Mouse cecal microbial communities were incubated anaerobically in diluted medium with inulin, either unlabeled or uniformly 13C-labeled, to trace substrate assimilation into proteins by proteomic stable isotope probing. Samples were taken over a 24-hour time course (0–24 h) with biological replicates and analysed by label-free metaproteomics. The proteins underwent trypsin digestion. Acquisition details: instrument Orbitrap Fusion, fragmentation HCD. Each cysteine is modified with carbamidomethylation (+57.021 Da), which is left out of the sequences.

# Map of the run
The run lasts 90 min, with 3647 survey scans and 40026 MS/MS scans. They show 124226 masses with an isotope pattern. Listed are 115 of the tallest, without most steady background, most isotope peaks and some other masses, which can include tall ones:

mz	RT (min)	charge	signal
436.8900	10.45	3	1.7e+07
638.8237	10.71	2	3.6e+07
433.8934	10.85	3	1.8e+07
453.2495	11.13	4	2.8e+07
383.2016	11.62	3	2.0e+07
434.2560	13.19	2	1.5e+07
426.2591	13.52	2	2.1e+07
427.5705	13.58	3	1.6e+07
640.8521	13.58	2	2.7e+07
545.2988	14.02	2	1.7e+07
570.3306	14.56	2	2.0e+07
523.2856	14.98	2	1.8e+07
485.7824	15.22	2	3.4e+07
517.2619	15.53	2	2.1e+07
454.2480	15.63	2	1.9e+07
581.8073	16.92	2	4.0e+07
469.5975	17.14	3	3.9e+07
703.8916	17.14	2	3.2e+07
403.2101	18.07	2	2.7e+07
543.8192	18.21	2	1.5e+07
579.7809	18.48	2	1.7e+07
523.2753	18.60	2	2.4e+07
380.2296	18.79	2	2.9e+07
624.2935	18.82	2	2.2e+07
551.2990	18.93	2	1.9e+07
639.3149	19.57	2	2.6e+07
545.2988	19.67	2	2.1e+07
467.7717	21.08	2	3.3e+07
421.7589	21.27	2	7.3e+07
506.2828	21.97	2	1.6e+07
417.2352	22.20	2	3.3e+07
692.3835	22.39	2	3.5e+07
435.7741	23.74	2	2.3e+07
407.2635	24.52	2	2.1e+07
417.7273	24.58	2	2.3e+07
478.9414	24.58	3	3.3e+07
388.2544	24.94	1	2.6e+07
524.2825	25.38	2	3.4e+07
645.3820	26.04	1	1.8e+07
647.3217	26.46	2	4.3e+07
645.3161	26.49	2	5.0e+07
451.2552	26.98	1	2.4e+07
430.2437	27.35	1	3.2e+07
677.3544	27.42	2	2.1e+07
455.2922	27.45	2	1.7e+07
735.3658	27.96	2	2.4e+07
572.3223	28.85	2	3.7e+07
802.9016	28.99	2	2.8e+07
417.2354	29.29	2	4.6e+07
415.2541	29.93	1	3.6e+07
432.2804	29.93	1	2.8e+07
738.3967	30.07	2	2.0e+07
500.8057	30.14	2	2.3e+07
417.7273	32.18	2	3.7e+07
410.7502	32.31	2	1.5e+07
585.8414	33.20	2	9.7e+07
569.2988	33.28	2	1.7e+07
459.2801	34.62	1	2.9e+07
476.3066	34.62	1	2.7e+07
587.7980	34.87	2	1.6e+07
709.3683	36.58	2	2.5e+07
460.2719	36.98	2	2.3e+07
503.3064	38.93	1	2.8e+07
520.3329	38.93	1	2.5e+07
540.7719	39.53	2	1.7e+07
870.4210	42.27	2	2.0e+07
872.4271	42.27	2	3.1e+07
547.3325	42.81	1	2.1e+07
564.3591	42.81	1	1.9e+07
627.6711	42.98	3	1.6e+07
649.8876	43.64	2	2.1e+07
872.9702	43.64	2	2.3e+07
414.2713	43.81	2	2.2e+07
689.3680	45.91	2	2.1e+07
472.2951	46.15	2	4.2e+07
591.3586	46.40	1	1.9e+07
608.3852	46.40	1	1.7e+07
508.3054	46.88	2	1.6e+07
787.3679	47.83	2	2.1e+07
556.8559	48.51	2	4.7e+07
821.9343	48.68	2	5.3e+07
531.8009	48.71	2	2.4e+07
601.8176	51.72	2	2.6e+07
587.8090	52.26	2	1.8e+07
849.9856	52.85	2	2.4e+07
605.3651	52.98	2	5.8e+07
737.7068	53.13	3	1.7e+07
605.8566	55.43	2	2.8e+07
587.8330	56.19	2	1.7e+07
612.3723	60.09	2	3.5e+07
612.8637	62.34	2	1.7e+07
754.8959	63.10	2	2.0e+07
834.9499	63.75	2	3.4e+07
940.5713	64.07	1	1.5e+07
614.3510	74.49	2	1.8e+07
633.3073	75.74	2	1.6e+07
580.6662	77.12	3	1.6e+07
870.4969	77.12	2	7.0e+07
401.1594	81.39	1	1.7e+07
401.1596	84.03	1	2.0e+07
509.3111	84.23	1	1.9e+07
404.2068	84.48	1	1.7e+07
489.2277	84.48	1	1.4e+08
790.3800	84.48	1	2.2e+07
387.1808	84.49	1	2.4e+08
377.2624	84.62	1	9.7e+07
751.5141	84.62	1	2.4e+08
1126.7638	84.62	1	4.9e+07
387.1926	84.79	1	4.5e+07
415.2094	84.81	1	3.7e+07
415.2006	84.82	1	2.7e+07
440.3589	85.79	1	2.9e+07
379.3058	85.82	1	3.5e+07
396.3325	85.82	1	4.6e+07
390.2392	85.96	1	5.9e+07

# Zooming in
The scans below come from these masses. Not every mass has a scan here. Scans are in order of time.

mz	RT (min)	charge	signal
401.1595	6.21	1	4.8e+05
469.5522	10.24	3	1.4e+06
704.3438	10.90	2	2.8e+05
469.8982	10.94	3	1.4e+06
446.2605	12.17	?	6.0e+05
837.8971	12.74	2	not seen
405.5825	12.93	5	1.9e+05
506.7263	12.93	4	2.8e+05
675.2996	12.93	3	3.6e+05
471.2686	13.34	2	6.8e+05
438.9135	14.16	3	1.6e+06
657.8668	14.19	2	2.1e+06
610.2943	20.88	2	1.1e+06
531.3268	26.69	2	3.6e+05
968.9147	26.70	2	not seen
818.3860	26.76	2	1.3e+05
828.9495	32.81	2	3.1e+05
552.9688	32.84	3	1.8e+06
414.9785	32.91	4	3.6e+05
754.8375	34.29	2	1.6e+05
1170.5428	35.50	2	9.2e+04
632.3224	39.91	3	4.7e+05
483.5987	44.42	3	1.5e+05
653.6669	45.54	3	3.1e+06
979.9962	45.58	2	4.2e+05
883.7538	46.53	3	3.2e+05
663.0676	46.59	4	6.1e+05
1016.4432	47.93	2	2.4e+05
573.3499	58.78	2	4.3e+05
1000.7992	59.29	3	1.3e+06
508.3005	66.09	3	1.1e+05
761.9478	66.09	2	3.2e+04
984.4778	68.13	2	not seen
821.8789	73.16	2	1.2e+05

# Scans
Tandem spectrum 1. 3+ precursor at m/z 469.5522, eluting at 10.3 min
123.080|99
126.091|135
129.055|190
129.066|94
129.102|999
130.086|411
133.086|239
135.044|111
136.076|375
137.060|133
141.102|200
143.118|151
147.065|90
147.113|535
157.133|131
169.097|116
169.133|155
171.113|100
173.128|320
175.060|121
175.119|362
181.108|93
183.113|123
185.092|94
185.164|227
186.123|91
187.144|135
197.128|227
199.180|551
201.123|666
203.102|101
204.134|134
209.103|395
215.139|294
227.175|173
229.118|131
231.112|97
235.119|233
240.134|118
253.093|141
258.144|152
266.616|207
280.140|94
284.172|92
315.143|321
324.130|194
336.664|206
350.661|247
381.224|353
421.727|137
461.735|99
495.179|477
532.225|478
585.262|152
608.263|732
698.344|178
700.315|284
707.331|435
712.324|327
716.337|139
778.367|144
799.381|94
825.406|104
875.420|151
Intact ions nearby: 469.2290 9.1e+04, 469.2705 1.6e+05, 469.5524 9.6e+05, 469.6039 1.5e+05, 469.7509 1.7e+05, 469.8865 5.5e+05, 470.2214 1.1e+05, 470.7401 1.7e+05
Shortlist:
1. AHAHDPAVLCCR: 0.99
Matched peaks: y1 = 175.12, a2 = 181.11, b2 = 209.10, b5^2 = 266.62, b3 = 280.14, b6^2 = 315.14, internal AHD = 324.13, b7^2 = 350.66, y3 = 495.18, b5 = 532.23, y4 = 608.26, b7 = 700.32, y5 = 707.33, y6 = 778.37, b8 = 799.38, y7 = 875.42

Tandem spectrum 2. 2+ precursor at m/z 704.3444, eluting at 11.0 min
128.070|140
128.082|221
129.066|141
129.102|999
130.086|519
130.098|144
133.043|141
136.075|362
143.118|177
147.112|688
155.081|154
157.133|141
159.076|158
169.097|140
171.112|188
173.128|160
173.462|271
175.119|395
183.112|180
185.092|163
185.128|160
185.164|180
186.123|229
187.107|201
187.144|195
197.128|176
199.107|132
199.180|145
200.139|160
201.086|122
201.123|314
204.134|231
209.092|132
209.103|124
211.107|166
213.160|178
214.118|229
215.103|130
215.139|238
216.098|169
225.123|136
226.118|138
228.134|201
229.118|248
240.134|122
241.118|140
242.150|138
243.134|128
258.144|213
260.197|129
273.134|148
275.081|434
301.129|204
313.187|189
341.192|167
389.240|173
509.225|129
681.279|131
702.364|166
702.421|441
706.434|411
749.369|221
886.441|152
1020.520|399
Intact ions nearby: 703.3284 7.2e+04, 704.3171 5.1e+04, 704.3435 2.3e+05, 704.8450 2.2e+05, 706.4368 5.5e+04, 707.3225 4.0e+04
Shortlist:
1. CNIGTIGHVDHGK: 0.99
Matched peaks: y1-H2O = 129.10, y1-NH3 = 130.09, a1 = 133.04, y1 = 147.11, y2-H2O = 186.12, y2-NH3 = 187.11, y2 = 204.13, b2 = 275.08, y3 = 341.19, y7 = 749.37, y10 = 1020.52

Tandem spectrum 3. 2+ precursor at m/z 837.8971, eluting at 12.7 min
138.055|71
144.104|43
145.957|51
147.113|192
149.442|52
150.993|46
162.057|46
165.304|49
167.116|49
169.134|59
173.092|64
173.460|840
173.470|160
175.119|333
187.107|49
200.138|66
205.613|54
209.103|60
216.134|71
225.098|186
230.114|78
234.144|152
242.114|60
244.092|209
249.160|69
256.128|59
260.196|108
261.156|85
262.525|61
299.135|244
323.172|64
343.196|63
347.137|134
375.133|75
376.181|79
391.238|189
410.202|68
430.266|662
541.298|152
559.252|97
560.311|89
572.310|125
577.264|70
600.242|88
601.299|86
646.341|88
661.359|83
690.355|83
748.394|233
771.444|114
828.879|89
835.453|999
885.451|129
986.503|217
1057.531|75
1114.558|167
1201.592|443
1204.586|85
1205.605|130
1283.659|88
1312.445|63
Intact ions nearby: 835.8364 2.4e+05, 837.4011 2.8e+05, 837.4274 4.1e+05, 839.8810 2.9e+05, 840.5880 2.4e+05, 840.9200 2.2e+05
Shortlist:
1. ADGMVSGATHSTANTVR: 0.99
Matched peaks: y1 = 175.12, internal GAT = 230.11, b3 = 244.09, a4 = 347.14, b4 = 375.13, y5 = 560.31, b7-H2O = 600.24, y12^2 = 601.30, y6 = 661.36, y7 = 748.39, y8 = 885.45, y9 = 986.50, y10 = 1057.53, y11 = 1114.56, y12 = 1201.59

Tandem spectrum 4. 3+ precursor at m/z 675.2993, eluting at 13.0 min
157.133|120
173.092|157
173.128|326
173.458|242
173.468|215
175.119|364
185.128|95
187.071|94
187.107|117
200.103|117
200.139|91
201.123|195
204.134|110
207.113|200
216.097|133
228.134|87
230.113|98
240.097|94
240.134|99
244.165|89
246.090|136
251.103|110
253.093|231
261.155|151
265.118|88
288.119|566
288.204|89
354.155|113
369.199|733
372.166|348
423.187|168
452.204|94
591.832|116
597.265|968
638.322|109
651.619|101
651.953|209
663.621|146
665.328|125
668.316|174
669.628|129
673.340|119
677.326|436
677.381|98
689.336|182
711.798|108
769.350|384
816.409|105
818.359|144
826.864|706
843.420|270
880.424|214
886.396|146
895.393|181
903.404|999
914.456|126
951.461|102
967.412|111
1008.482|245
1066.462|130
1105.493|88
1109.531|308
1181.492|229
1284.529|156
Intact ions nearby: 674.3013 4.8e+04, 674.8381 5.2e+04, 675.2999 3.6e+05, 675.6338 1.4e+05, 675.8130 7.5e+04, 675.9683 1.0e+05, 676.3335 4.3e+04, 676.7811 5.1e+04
Shortlist:
1. AYHDCGYTGYVRPDHGR: 0.90
Matched peaks: y1 = 175.12, a2 = 207.11, b3-H2O = 354.16, y3 = 369.20, b3 = 372.17, y15^3 = 597.27, y16^3 = 651.62, y16^3+i = 651.95, parent-NH3^3 = 669.63, y12^2 = 689.34, y13^2 = 769.35, y14^2 = 826.86, y15-H2O^2 = 886.40, y15^2 = 895.39

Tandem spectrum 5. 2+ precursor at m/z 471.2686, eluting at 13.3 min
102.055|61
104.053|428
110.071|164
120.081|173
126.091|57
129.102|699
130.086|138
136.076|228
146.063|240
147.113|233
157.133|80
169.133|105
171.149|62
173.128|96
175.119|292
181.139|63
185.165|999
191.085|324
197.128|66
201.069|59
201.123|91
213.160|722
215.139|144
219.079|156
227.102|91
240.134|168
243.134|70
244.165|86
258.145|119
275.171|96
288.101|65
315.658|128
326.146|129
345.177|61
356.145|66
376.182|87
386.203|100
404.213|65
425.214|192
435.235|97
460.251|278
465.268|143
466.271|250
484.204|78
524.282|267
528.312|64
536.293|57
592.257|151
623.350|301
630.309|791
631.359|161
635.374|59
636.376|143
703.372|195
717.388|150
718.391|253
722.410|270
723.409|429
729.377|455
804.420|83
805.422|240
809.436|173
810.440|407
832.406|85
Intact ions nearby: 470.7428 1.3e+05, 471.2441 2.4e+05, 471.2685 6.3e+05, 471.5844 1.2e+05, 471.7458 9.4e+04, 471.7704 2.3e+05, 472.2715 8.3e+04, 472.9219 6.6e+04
Shortlist:
1. VIVPEEQK: 0.99
Matched peaks: imm E = 102.06, y1-H2O = 129.10, y1-NH3 = 130.09, y1 = 147.11, a2 = 185.17, b2 = 213.16, y2-NH3 = 258.15, y2 = 275.17, y5^2 = 315.66, internal PEE = 356.15, y3-H2O = 386.20, y3 = 404.21, internal PEEQ = 484.20, y5 = 630.31, y6 = 729.38

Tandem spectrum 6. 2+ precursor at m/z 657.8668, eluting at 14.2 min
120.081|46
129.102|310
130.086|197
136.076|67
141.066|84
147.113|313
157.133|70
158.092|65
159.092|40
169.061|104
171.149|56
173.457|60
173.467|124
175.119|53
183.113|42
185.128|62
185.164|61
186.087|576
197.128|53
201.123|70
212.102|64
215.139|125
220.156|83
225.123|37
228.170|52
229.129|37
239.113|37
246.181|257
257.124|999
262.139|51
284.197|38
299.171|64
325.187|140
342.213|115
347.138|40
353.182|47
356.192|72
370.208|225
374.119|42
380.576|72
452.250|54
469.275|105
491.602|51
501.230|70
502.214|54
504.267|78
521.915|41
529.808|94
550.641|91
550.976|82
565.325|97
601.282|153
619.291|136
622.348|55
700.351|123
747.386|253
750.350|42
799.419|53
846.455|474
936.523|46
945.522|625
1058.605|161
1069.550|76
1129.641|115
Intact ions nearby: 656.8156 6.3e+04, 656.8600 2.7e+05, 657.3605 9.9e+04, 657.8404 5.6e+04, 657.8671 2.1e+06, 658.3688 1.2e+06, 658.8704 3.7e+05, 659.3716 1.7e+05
Shortlist:
1. ANAIVVKDEEVK: 0.99
Matched peaks: y1-H2O = 129.10, y1-NH3 = 130.09, y1 = 147.11, internal AI-CO = 157.13, a2 = 158.09, b2-NH3 = 169.06, internal AI = 185.13, b2 = 186.09, y2-H2O = 228.17, a3 = 229.13, b3-H2O = 239.11, y2 = 246.18, b3 = 257.12, internal AIV = 284.20, internal NAI = 299.17, a4 = 342.21, b4-NH3 = 353.18, b4 = 370.21, internal DEE = 374.12, b5-NH3 = 452.25, b5 = 469.28, internal KDEE = 502.21, y4 = 504.27, y9^2 = 529.81, y10^2 = 565.33, y5-H2O = 601.28, y5 = 619.29, y11^2 = 622.35, y6 = 747.39, y7 = 846.46, y8 = 945.52, y9 = 1058.61, b10 = 1069.55, y10 = 1129.64

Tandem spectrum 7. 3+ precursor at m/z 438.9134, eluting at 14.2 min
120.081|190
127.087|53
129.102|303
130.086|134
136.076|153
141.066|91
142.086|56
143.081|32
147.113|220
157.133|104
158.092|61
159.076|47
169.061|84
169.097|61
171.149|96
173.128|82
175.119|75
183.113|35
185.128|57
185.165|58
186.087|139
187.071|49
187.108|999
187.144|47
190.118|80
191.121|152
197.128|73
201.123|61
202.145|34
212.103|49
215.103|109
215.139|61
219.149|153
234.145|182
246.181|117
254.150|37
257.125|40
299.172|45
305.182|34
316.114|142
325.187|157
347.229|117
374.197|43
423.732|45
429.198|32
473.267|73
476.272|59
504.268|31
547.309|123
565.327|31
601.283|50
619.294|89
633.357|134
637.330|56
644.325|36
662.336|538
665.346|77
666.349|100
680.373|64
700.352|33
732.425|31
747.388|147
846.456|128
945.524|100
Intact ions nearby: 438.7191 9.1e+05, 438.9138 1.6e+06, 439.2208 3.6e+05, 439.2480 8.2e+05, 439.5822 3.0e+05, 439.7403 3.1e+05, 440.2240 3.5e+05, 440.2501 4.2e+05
The same neutral mass as scan 6, in a different charge state and at about the same time. Recurring here: scan 6's y1, y2, y4, y5, y6, y7, y8 and y10^2.
Shortlist:
1. ANAIVVKDEEVK: 0.99
Matched peaks: y1-H2O = 129.10, y1-NH3 = 130.09, y1 = 147.11, a2 = 158.09, b2-NH3 = 169.06, b2 = 186.09, y2 = 246.18, b3 = 257.13, internal NAI = 299.17, y6^2 = 374.20, y7^2 = 423.73, y8^2 = 473.27, y4 = 504.27, y10^2 = 565.33, y5-H2O = 601.28, y5 = 619.29, y6 = 747.39, y7 = 846.46, y8 = 945.52

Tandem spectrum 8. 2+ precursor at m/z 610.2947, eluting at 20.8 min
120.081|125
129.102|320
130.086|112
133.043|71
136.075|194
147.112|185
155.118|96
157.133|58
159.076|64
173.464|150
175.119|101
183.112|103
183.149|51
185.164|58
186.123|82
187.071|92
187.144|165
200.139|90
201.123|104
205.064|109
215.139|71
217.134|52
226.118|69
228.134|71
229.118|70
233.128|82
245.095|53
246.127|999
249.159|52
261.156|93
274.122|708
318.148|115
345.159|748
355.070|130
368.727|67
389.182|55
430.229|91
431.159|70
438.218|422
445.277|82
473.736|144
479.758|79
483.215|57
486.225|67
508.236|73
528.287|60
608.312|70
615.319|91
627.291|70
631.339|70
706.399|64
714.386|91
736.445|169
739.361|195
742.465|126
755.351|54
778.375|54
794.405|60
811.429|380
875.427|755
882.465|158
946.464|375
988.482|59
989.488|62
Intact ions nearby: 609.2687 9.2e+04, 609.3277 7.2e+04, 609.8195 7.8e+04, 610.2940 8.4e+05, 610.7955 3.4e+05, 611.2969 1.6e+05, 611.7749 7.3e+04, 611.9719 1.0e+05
Shortlist:
1. CLAPM[Oxidation]ADALNK: 0.99
Matched peaks: y1-H2O = 129.10, y1-NH3 = 130.09, a1 = 133.04, y1 = 147.11, internal AD-CO = 159.08, internal AD = 187.07, internal LN-CO = 200.14, internal LN = 228.13, internal PM[Oxidation] = 245.10, a2 = 246.13, y2 = 261.16, b2 = 274.12, b3 = 345.16, internal PM[Oxidation]AD = 431.16, y8^2 = 438.22, y4 = 445.28, y9^2 = 473.74, y6 = 631.34, y7 = 778.38, y8-CH4SO = 811.43, y8 = 875.43, y9-CH4SO = 882.47, y9 = 946.46

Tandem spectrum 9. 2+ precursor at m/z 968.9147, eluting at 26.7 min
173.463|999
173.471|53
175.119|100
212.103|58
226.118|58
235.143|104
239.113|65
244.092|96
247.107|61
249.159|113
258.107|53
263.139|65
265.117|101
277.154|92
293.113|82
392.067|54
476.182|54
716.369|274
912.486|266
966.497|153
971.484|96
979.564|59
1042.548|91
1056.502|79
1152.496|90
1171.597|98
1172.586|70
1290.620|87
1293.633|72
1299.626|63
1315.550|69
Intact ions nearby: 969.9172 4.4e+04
Shortlist: unidentified

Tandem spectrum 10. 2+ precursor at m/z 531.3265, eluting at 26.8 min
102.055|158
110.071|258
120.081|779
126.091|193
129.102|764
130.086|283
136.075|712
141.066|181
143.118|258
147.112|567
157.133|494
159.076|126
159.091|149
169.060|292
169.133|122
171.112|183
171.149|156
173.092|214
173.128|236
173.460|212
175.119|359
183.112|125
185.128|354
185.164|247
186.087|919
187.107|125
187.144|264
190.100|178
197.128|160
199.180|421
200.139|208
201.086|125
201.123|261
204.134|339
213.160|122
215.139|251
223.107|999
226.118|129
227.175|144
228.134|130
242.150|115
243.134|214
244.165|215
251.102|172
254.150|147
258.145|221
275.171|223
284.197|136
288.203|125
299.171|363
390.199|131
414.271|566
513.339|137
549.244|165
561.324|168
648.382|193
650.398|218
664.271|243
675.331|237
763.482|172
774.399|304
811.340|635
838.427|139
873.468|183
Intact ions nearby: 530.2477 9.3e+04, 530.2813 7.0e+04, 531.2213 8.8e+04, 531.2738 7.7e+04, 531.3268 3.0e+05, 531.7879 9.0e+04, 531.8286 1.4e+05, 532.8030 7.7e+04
Shortlist:
1. ANIIHVPIGK: 0.95
Matched peaks: imm H = 110.07, y1-H2O = 129.10, y1-NH3 = 130.09, y1 = 147.11, b2-NH3 = 169.06, b2 = 186.09, y2-NH3 = 187.11, y2 = 204.13, b3 = 299.17, y4 = 414.27, y5 = 513.34, b6 = 648.38, y6 = 650.40, y7 = 763.48

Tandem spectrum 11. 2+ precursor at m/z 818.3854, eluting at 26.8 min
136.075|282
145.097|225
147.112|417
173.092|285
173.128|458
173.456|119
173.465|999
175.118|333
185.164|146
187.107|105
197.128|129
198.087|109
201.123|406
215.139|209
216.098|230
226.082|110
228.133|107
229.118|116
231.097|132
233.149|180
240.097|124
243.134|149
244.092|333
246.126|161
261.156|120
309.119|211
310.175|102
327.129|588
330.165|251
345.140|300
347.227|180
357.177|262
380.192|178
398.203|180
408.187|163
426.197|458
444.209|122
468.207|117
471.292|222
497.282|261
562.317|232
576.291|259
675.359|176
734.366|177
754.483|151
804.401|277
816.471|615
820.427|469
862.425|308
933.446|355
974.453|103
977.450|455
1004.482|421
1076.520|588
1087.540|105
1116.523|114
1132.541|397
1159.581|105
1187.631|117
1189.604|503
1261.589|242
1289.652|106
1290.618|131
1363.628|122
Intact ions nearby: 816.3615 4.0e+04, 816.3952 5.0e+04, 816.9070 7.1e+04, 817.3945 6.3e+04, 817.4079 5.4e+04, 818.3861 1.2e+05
Shortlist:
1. TATTEQAEEVCAGIR: 0.99
Matched peaks: a2 = 145.10, b2 = 173.09, y1 = 175.12, b4-H2O = 357.18, y5 = 576.29, y6 = 675.36, y7 = 804.40, y8 = 933.45, y9 = 1004.48, y10 = 1132.54, y11 = 1261.59

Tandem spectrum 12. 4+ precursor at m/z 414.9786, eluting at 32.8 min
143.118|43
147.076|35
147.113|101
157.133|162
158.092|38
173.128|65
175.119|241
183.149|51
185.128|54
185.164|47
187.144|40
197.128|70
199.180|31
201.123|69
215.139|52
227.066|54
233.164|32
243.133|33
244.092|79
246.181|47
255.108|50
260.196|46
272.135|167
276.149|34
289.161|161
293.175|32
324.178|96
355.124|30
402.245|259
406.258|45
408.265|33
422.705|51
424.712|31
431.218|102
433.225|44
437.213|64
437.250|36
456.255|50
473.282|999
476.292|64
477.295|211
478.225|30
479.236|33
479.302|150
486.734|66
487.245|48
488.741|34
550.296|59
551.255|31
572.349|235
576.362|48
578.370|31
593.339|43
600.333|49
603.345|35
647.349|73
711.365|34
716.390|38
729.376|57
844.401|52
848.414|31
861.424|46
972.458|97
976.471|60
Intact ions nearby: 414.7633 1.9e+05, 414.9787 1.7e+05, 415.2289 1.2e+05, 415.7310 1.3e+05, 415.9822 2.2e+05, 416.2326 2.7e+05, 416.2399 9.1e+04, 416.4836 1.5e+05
Shortlist:
1. KKDDIEDQLVAINR: 0.99
Matched peaks: internal AI-CO = 157.13, y1-NH3 = 158.09, y1 = 175.12, internal AI = 185.13, internal IE-CO = 215.14, internal IE = 243.13, internal DQ = 244.09, y2-NH3 = 272.14, y2 = 289.16, y3 = 402.25, b7^2 = 422.71, y4-NH3 = 456.26, y4 = 473.28, b8-NH3^2 = 478.23, b8^2 = 486.73, b4 = 487.25, y5 = 572.35, b5 = 600.33, b6-H2O = 711.37, b6 = 729.38, b7 = 844.40, b8 = 972.46

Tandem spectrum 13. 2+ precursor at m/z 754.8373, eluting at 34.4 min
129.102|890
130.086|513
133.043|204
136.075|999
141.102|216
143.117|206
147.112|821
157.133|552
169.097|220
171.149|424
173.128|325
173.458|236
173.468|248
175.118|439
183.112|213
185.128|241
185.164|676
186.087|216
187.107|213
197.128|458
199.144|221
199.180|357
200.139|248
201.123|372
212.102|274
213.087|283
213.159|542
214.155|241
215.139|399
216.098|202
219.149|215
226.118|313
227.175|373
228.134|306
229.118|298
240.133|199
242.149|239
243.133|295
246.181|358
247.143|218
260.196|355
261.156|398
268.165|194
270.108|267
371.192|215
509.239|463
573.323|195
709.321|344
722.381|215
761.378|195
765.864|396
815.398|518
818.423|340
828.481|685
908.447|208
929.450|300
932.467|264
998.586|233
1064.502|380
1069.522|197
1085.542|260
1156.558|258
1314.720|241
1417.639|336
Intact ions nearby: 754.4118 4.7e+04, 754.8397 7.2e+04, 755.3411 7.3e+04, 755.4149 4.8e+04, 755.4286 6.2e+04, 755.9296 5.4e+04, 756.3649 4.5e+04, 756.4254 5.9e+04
Shortlist:
1. QLECCSGDLADLK: 0.65
Matched peaks: y1-H2O = 129.10, y1-NH3 = 130.09, imm C(cam) = 133.04, y1 = 147.11, a2 = 214.16, b2 = 242.15, y2 = 260.20, b3 = 371.19, y8 = 818.42

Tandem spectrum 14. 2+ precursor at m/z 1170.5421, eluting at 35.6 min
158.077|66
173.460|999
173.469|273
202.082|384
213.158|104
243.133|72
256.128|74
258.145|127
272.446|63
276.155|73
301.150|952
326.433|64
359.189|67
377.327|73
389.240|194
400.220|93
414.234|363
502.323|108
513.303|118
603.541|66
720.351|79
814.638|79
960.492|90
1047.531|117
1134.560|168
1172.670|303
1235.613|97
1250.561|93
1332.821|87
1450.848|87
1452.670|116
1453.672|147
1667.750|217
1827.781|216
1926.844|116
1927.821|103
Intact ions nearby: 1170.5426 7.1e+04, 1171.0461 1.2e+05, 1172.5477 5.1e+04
Shortlist:
1. SNVLVCGGTGCTSSNSEQIIEK: 0.99
Matched peaks: b2 = 202.08, internal VL = 213.16, internal IE = 243.13, y2-H2O = 258.15, y2 = 276.16, b3 = 301.15, y3 = 389.24, b4 = 414.23, y4 = 502.32, b5 = 513.30, y8 = 960.49, y9 = 1047.53, y10 = 1134.56, y11 = 1235.61, y13 = 1452.67, y13+i = 1453.67, y16 = 1667.75, y17 = 1827.78, y18 = 1926.84

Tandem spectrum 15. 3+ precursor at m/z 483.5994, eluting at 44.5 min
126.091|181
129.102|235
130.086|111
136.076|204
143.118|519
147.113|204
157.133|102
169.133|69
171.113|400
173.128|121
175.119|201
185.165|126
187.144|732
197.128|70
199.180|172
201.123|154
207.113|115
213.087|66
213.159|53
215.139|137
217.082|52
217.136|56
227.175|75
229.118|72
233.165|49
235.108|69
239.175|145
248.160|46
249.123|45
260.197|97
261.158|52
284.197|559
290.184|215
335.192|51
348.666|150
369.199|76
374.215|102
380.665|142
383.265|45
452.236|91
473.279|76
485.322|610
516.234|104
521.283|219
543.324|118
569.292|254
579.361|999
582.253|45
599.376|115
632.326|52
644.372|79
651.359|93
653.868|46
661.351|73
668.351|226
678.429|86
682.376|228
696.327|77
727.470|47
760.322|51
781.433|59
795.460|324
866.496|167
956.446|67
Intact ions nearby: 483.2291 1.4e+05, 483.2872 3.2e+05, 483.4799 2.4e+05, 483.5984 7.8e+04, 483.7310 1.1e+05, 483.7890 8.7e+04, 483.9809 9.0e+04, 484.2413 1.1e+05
Shortlist:
1. FSEMNLKPEILK: 0.99
Matched peaks: y1-H2O = 129.10, y1-NH3 = 130.09, y1 = 147.11, y3^2 = 187.14, a2 = 207.11, b2 = 235.11, y2 = 260.20, y9^2 = 543.32, y5 = 599.38, y11^2 = 651.36, y6 = 727.47

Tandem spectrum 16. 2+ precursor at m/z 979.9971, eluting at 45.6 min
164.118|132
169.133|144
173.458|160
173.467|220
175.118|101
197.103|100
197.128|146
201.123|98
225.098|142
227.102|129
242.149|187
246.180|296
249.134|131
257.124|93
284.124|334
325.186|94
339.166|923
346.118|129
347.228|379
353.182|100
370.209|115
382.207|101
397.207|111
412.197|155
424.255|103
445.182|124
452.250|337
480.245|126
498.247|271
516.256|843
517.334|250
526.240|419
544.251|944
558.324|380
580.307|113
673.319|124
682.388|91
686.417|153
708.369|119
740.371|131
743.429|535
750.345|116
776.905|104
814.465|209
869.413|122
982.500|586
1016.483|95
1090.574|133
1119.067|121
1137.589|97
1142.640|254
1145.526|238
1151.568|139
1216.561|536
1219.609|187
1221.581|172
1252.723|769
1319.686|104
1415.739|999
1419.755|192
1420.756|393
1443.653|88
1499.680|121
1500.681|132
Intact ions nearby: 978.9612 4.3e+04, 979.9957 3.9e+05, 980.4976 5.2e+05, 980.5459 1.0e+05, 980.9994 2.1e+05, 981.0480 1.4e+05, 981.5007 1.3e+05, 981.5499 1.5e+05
Shortlist:
1. VGYSHPVEFEAPEGITVK: 0.99
Matched peaks: y2 = 246.18, internal PEG = 284.12, y3 = 347.23, internal PEGI = 397.21, internal GYSH = 445.18, a5 = 516.26, y5 = 517.33, b5-H2O = 526.24, b5 = 544.25, internal PVEFEA = 673.32, y13^2 = 708.37, b7 = 740.37, y7 = 743.43, b14^2 = 750.35, y14^2 = 776.91, y8 = 814.47, b8 = 869.41, b9 = 1016.48, y10 = 1090.57, b10 = 1145.53, b11 = 1216.56, y11 = 1219.61, y13 = 1415.74, b14 = 1499.68, b14+i = 1500.68

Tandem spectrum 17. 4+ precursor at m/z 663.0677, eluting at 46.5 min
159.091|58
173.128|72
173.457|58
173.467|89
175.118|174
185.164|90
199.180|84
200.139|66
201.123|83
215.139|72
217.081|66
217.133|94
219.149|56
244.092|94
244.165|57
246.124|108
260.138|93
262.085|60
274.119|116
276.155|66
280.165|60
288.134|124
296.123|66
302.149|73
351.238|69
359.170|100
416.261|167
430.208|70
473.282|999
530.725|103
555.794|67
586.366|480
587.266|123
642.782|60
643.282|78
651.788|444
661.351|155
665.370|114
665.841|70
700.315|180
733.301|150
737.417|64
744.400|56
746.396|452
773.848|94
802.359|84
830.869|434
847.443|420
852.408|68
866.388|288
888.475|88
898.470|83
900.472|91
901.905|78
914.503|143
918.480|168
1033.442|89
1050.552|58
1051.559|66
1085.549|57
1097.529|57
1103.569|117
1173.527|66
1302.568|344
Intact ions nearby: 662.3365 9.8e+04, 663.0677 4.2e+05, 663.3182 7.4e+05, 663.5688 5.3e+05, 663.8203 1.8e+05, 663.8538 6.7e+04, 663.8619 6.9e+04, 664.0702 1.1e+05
Shortlist:
1. NETHNHPTEIEPFGGAATCLGGAIR: 0.98
Matched peaks: y1 = 175.12, b2 = 244.09, internal TC = 262.09, internal PFG = 302.15, internal PFGG = 359.17, y4 = 416.26, internal PFGGA = 430.21, y5 = 473.28, b9^2 = 530.73, y6 = 586.37, b10^2 = 587.27, b11-H2O^2 = 642.78, b11-H2O^2+i = 643.28, b11^2 = 651.79, b12^2 = 700.32, b6 = 733.30, y7 = 746.40, b13^2 = 773.85, b14^2 = 802.36, b15^2 = 830.87, y8 = 847.44, b16^2 = 866.39, y9-H2O = 900.47, b17^2 = 901.91, y9 = 918.48, y12-H2O = 1085.55, y12 = 1103.57, b10 = 1173.53, b11 = 1302.57

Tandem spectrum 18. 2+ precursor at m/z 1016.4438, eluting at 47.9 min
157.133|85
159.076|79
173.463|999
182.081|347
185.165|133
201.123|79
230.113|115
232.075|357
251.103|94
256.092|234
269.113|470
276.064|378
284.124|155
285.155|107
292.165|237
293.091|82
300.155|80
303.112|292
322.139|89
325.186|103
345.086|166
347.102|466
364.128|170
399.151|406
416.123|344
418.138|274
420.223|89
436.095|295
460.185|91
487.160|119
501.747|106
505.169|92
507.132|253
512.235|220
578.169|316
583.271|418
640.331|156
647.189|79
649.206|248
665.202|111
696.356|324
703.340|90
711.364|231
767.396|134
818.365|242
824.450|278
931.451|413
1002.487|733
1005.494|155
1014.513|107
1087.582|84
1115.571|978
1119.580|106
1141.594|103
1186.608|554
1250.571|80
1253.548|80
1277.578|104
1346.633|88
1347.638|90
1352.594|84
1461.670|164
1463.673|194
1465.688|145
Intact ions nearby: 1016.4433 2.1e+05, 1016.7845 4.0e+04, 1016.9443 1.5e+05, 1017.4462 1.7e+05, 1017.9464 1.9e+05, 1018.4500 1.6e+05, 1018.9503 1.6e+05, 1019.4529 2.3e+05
Shortlist:
1. AGYKPGEDIAIACDCAASY: 0.99
Matched peaks: y1 = 182.08, internal AAS = 230.11, y2-H2O = 251.10, y2 = 269.11, internal PGE = 284.12, internal DIA = 300.16, internal CAA = 303.11, y3-H2O = 322.14, internal ACD = 347.10, internal PGED = 399.15, internal DCAA = 418.14, b4 = 420.22, internal CDC = 436.10, internal IACD = 460.19, b10^2 = 501.75, internal ACDC = 507.13, internal PGEDI = 512.24, internal PGEDIA = 583.27, b7 = 703.34, b8 = 818.37, b9 = 931.45, b10 = 1002.49, a11 = 1087.58, b11 = 1115.57, b12 = 1186.61, b13 = 1346.63, b13+i = 1347.64, b14 = 1461.67

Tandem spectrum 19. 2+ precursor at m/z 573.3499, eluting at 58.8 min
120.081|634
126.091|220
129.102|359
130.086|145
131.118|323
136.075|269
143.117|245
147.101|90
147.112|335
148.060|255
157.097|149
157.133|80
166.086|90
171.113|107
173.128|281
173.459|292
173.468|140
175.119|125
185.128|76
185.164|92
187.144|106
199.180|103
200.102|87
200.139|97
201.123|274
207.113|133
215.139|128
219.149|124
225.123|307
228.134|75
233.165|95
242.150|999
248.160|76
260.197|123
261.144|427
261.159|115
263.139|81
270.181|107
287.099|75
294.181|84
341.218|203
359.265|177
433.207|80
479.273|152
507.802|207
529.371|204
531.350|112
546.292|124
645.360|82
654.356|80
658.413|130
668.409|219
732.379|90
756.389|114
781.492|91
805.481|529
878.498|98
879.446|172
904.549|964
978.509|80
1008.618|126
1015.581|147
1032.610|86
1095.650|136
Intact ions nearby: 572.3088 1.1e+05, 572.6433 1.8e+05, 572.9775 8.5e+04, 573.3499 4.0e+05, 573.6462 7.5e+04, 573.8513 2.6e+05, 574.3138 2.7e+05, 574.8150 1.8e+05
Shortlist:
1. IQVFEGIVLK: 0.99
Matched peaks: imm F = 120.08, y1-H2O = 129.10, y1-NH3 = 130.09, internal GI-CO = 143.12, y1 = 147.11, internal GI = 171.11, internal QV-CO = 200.14, b2-NH3 = 225.12, internal QV = 228.13, b2 = 242.15, y2 = 260.20, internal GIV = 270.18, b3 = 341.22, y3 = 359.27, internal VFEG = 433.21, y9-H2O^2 = 507.80, y5 = 529.37, y6 = 658.41, y7 = 805.48, y8 = 904.55, y9-NH3 = 1015.58, y9 = 1032.61

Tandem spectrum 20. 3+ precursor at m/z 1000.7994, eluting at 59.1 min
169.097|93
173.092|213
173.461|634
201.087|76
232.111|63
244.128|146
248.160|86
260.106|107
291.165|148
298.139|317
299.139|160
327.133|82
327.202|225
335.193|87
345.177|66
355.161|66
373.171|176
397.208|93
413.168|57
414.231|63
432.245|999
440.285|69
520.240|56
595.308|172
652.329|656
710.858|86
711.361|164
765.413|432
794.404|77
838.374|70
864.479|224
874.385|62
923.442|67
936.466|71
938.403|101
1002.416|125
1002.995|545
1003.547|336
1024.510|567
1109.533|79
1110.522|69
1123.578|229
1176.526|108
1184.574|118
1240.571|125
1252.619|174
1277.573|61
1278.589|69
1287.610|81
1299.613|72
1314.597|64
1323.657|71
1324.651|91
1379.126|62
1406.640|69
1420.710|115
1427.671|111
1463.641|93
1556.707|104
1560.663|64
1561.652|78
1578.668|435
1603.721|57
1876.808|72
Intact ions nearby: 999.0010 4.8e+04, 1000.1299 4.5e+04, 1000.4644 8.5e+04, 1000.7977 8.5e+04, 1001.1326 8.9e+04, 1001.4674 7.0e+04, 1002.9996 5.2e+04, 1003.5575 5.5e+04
Shortlist: unknown

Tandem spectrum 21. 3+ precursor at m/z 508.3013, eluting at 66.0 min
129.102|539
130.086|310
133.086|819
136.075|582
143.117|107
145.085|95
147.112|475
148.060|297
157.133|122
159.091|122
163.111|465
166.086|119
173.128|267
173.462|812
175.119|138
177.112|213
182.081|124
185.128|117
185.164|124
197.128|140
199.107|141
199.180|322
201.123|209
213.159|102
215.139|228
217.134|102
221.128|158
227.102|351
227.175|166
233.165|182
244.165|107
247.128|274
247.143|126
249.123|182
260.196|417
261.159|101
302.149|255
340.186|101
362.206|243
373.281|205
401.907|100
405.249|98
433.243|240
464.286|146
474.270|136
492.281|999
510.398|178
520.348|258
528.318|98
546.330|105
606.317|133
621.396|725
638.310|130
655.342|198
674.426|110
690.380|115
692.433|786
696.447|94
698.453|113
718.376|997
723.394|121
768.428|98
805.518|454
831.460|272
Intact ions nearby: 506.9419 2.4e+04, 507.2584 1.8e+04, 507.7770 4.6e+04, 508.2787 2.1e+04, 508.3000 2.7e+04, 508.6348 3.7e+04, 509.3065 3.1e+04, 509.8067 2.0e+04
Shortlist:
1. KLSYPELATFIIK: 0.99
Matched peaks: y1-H2O = 129.10, y1-NH3 = 130.09, imm Y = 136.08, y1 = 147.11, internal LA-CO = 157.13, internal LS-CO = 173.13, internal LA = 185.13, internal PE-CO = 199.11, internal II-CO = 199.18, internal LS = 201.12, internal TF-CO = 221.13, internal PE = 227.10, internal II = 227.18, internal FI-CO = 233.17, internal TF = 249.12, y2 = 260.20, internal FI = 261.16, internal PEL = 340.19, internal TFI = 362.21, y3 = 373.28, internal LATF = 433.24, a4 = 464.29, b4-H2O = 474.27, b4 = 492.28, y4 = 520.35, y5 = 621.40, y6-H2O = 674.43, a6 = 690.38, y6 = 692.43, b6 = 718.38, y7 = 805.52, b7 = 831.46

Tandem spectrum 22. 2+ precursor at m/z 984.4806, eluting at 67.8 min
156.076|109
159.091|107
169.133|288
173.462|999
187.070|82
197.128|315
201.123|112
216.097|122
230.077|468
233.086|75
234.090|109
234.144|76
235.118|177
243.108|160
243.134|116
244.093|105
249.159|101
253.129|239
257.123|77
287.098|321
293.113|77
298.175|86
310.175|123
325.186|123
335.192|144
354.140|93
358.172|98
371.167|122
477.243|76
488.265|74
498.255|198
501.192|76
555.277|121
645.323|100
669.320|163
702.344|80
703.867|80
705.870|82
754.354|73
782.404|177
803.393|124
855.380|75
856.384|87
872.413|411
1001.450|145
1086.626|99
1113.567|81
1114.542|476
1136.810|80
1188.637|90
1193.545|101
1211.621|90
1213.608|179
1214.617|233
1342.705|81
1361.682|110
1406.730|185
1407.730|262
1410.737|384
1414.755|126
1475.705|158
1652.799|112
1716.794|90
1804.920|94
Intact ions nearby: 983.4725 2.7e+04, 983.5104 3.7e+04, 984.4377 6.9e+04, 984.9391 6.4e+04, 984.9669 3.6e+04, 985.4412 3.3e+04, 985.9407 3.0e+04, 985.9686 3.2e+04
Shortlist: no peptide assigned

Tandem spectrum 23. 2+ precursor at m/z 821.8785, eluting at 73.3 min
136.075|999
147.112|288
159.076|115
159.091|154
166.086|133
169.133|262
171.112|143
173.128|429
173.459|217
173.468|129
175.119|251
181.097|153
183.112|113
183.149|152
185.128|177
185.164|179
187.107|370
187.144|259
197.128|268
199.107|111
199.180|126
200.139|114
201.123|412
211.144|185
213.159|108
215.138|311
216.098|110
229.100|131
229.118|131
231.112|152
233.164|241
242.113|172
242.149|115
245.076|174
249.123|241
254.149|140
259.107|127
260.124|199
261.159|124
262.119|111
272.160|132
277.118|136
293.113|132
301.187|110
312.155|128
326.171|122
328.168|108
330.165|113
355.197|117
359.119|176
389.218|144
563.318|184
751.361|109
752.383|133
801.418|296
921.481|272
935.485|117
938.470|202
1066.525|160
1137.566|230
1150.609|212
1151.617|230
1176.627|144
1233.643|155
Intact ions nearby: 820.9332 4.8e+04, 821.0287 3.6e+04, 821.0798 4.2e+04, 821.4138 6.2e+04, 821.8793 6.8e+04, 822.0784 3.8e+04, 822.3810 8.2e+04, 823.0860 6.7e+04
Shortlist:
1. DENFAQWYTDVVR: 0.99
Matched peaks: imm Y = 136.08, imm W = 159.09, y1 = 175.12, b2 = 245.08, b3 = 359.12, y7 = 938.47, y8 = 1066.53, y9 = 1137.57

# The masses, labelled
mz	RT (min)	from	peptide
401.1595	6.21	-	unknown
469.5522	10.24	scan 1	AHAHDPAVLCCR
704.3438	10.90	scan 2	CNIGTIGHVDHGK
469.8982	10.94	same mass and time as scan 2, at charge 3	CNIGTIGHVDHGK
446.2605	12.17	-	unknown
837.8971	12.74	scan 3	ADGMVSGATHSTANTVR
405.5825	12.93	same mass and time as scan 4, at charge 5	AYHDCGYTGYVRPDHGR
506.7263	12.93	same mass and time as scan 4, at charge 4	AYHDCGYTGYVRPDHGR
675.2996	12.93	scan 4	AYHDCGYTGYVRPDHGR
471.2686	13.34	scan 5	VIVPEEQK
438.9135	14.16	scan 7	ANAIVVKDEEVK
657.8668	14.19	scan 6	ANAIVVKDEEVK
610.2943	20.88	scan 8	CLAPM[Oxidation]ADALNK
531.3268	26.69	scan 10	ANIIHVPIGK
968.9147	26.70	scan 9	unknown
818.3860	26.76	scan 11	TATTEQAEEVCAGIR
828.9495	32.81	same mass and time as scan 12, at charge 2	KKDDIEDQLVAINR
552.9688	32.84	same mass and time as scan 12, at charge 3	KKDDIEDQLVAINR
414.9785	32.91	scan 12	KKDDIEDQLVAINR
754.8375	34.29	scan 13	QLECCSGDLADLK (uncertain)
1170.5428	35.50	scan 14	SNVLVCGGTGCTSSNSEQIIEK
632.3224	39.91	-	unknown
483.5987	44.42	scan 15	FSEMNLKPEILK
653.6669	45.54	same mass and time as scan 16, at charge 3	VGYSHPVEFEAPEGITVK
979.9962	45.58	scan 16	VGYSHPVEFEAPEGITVK
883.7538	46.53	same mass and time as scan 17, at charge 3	NETHNHPTEIEPFGGAATCLGGAIR
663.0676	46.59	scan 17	NETHNHPTEIEPFGGAATCLGGAIR
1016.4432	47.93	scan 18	AGYKPGEDIAIACDCAASY
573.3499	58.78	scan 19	IQVFEGIVLK
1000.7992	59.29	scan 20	unknown
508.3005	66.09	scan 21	KLSYPELATFIIK
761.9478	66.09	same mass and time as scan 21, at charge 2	KLSYPELATFIIK
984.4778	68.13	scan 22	unknown
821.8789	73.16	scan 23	DENFAQWYTDVVR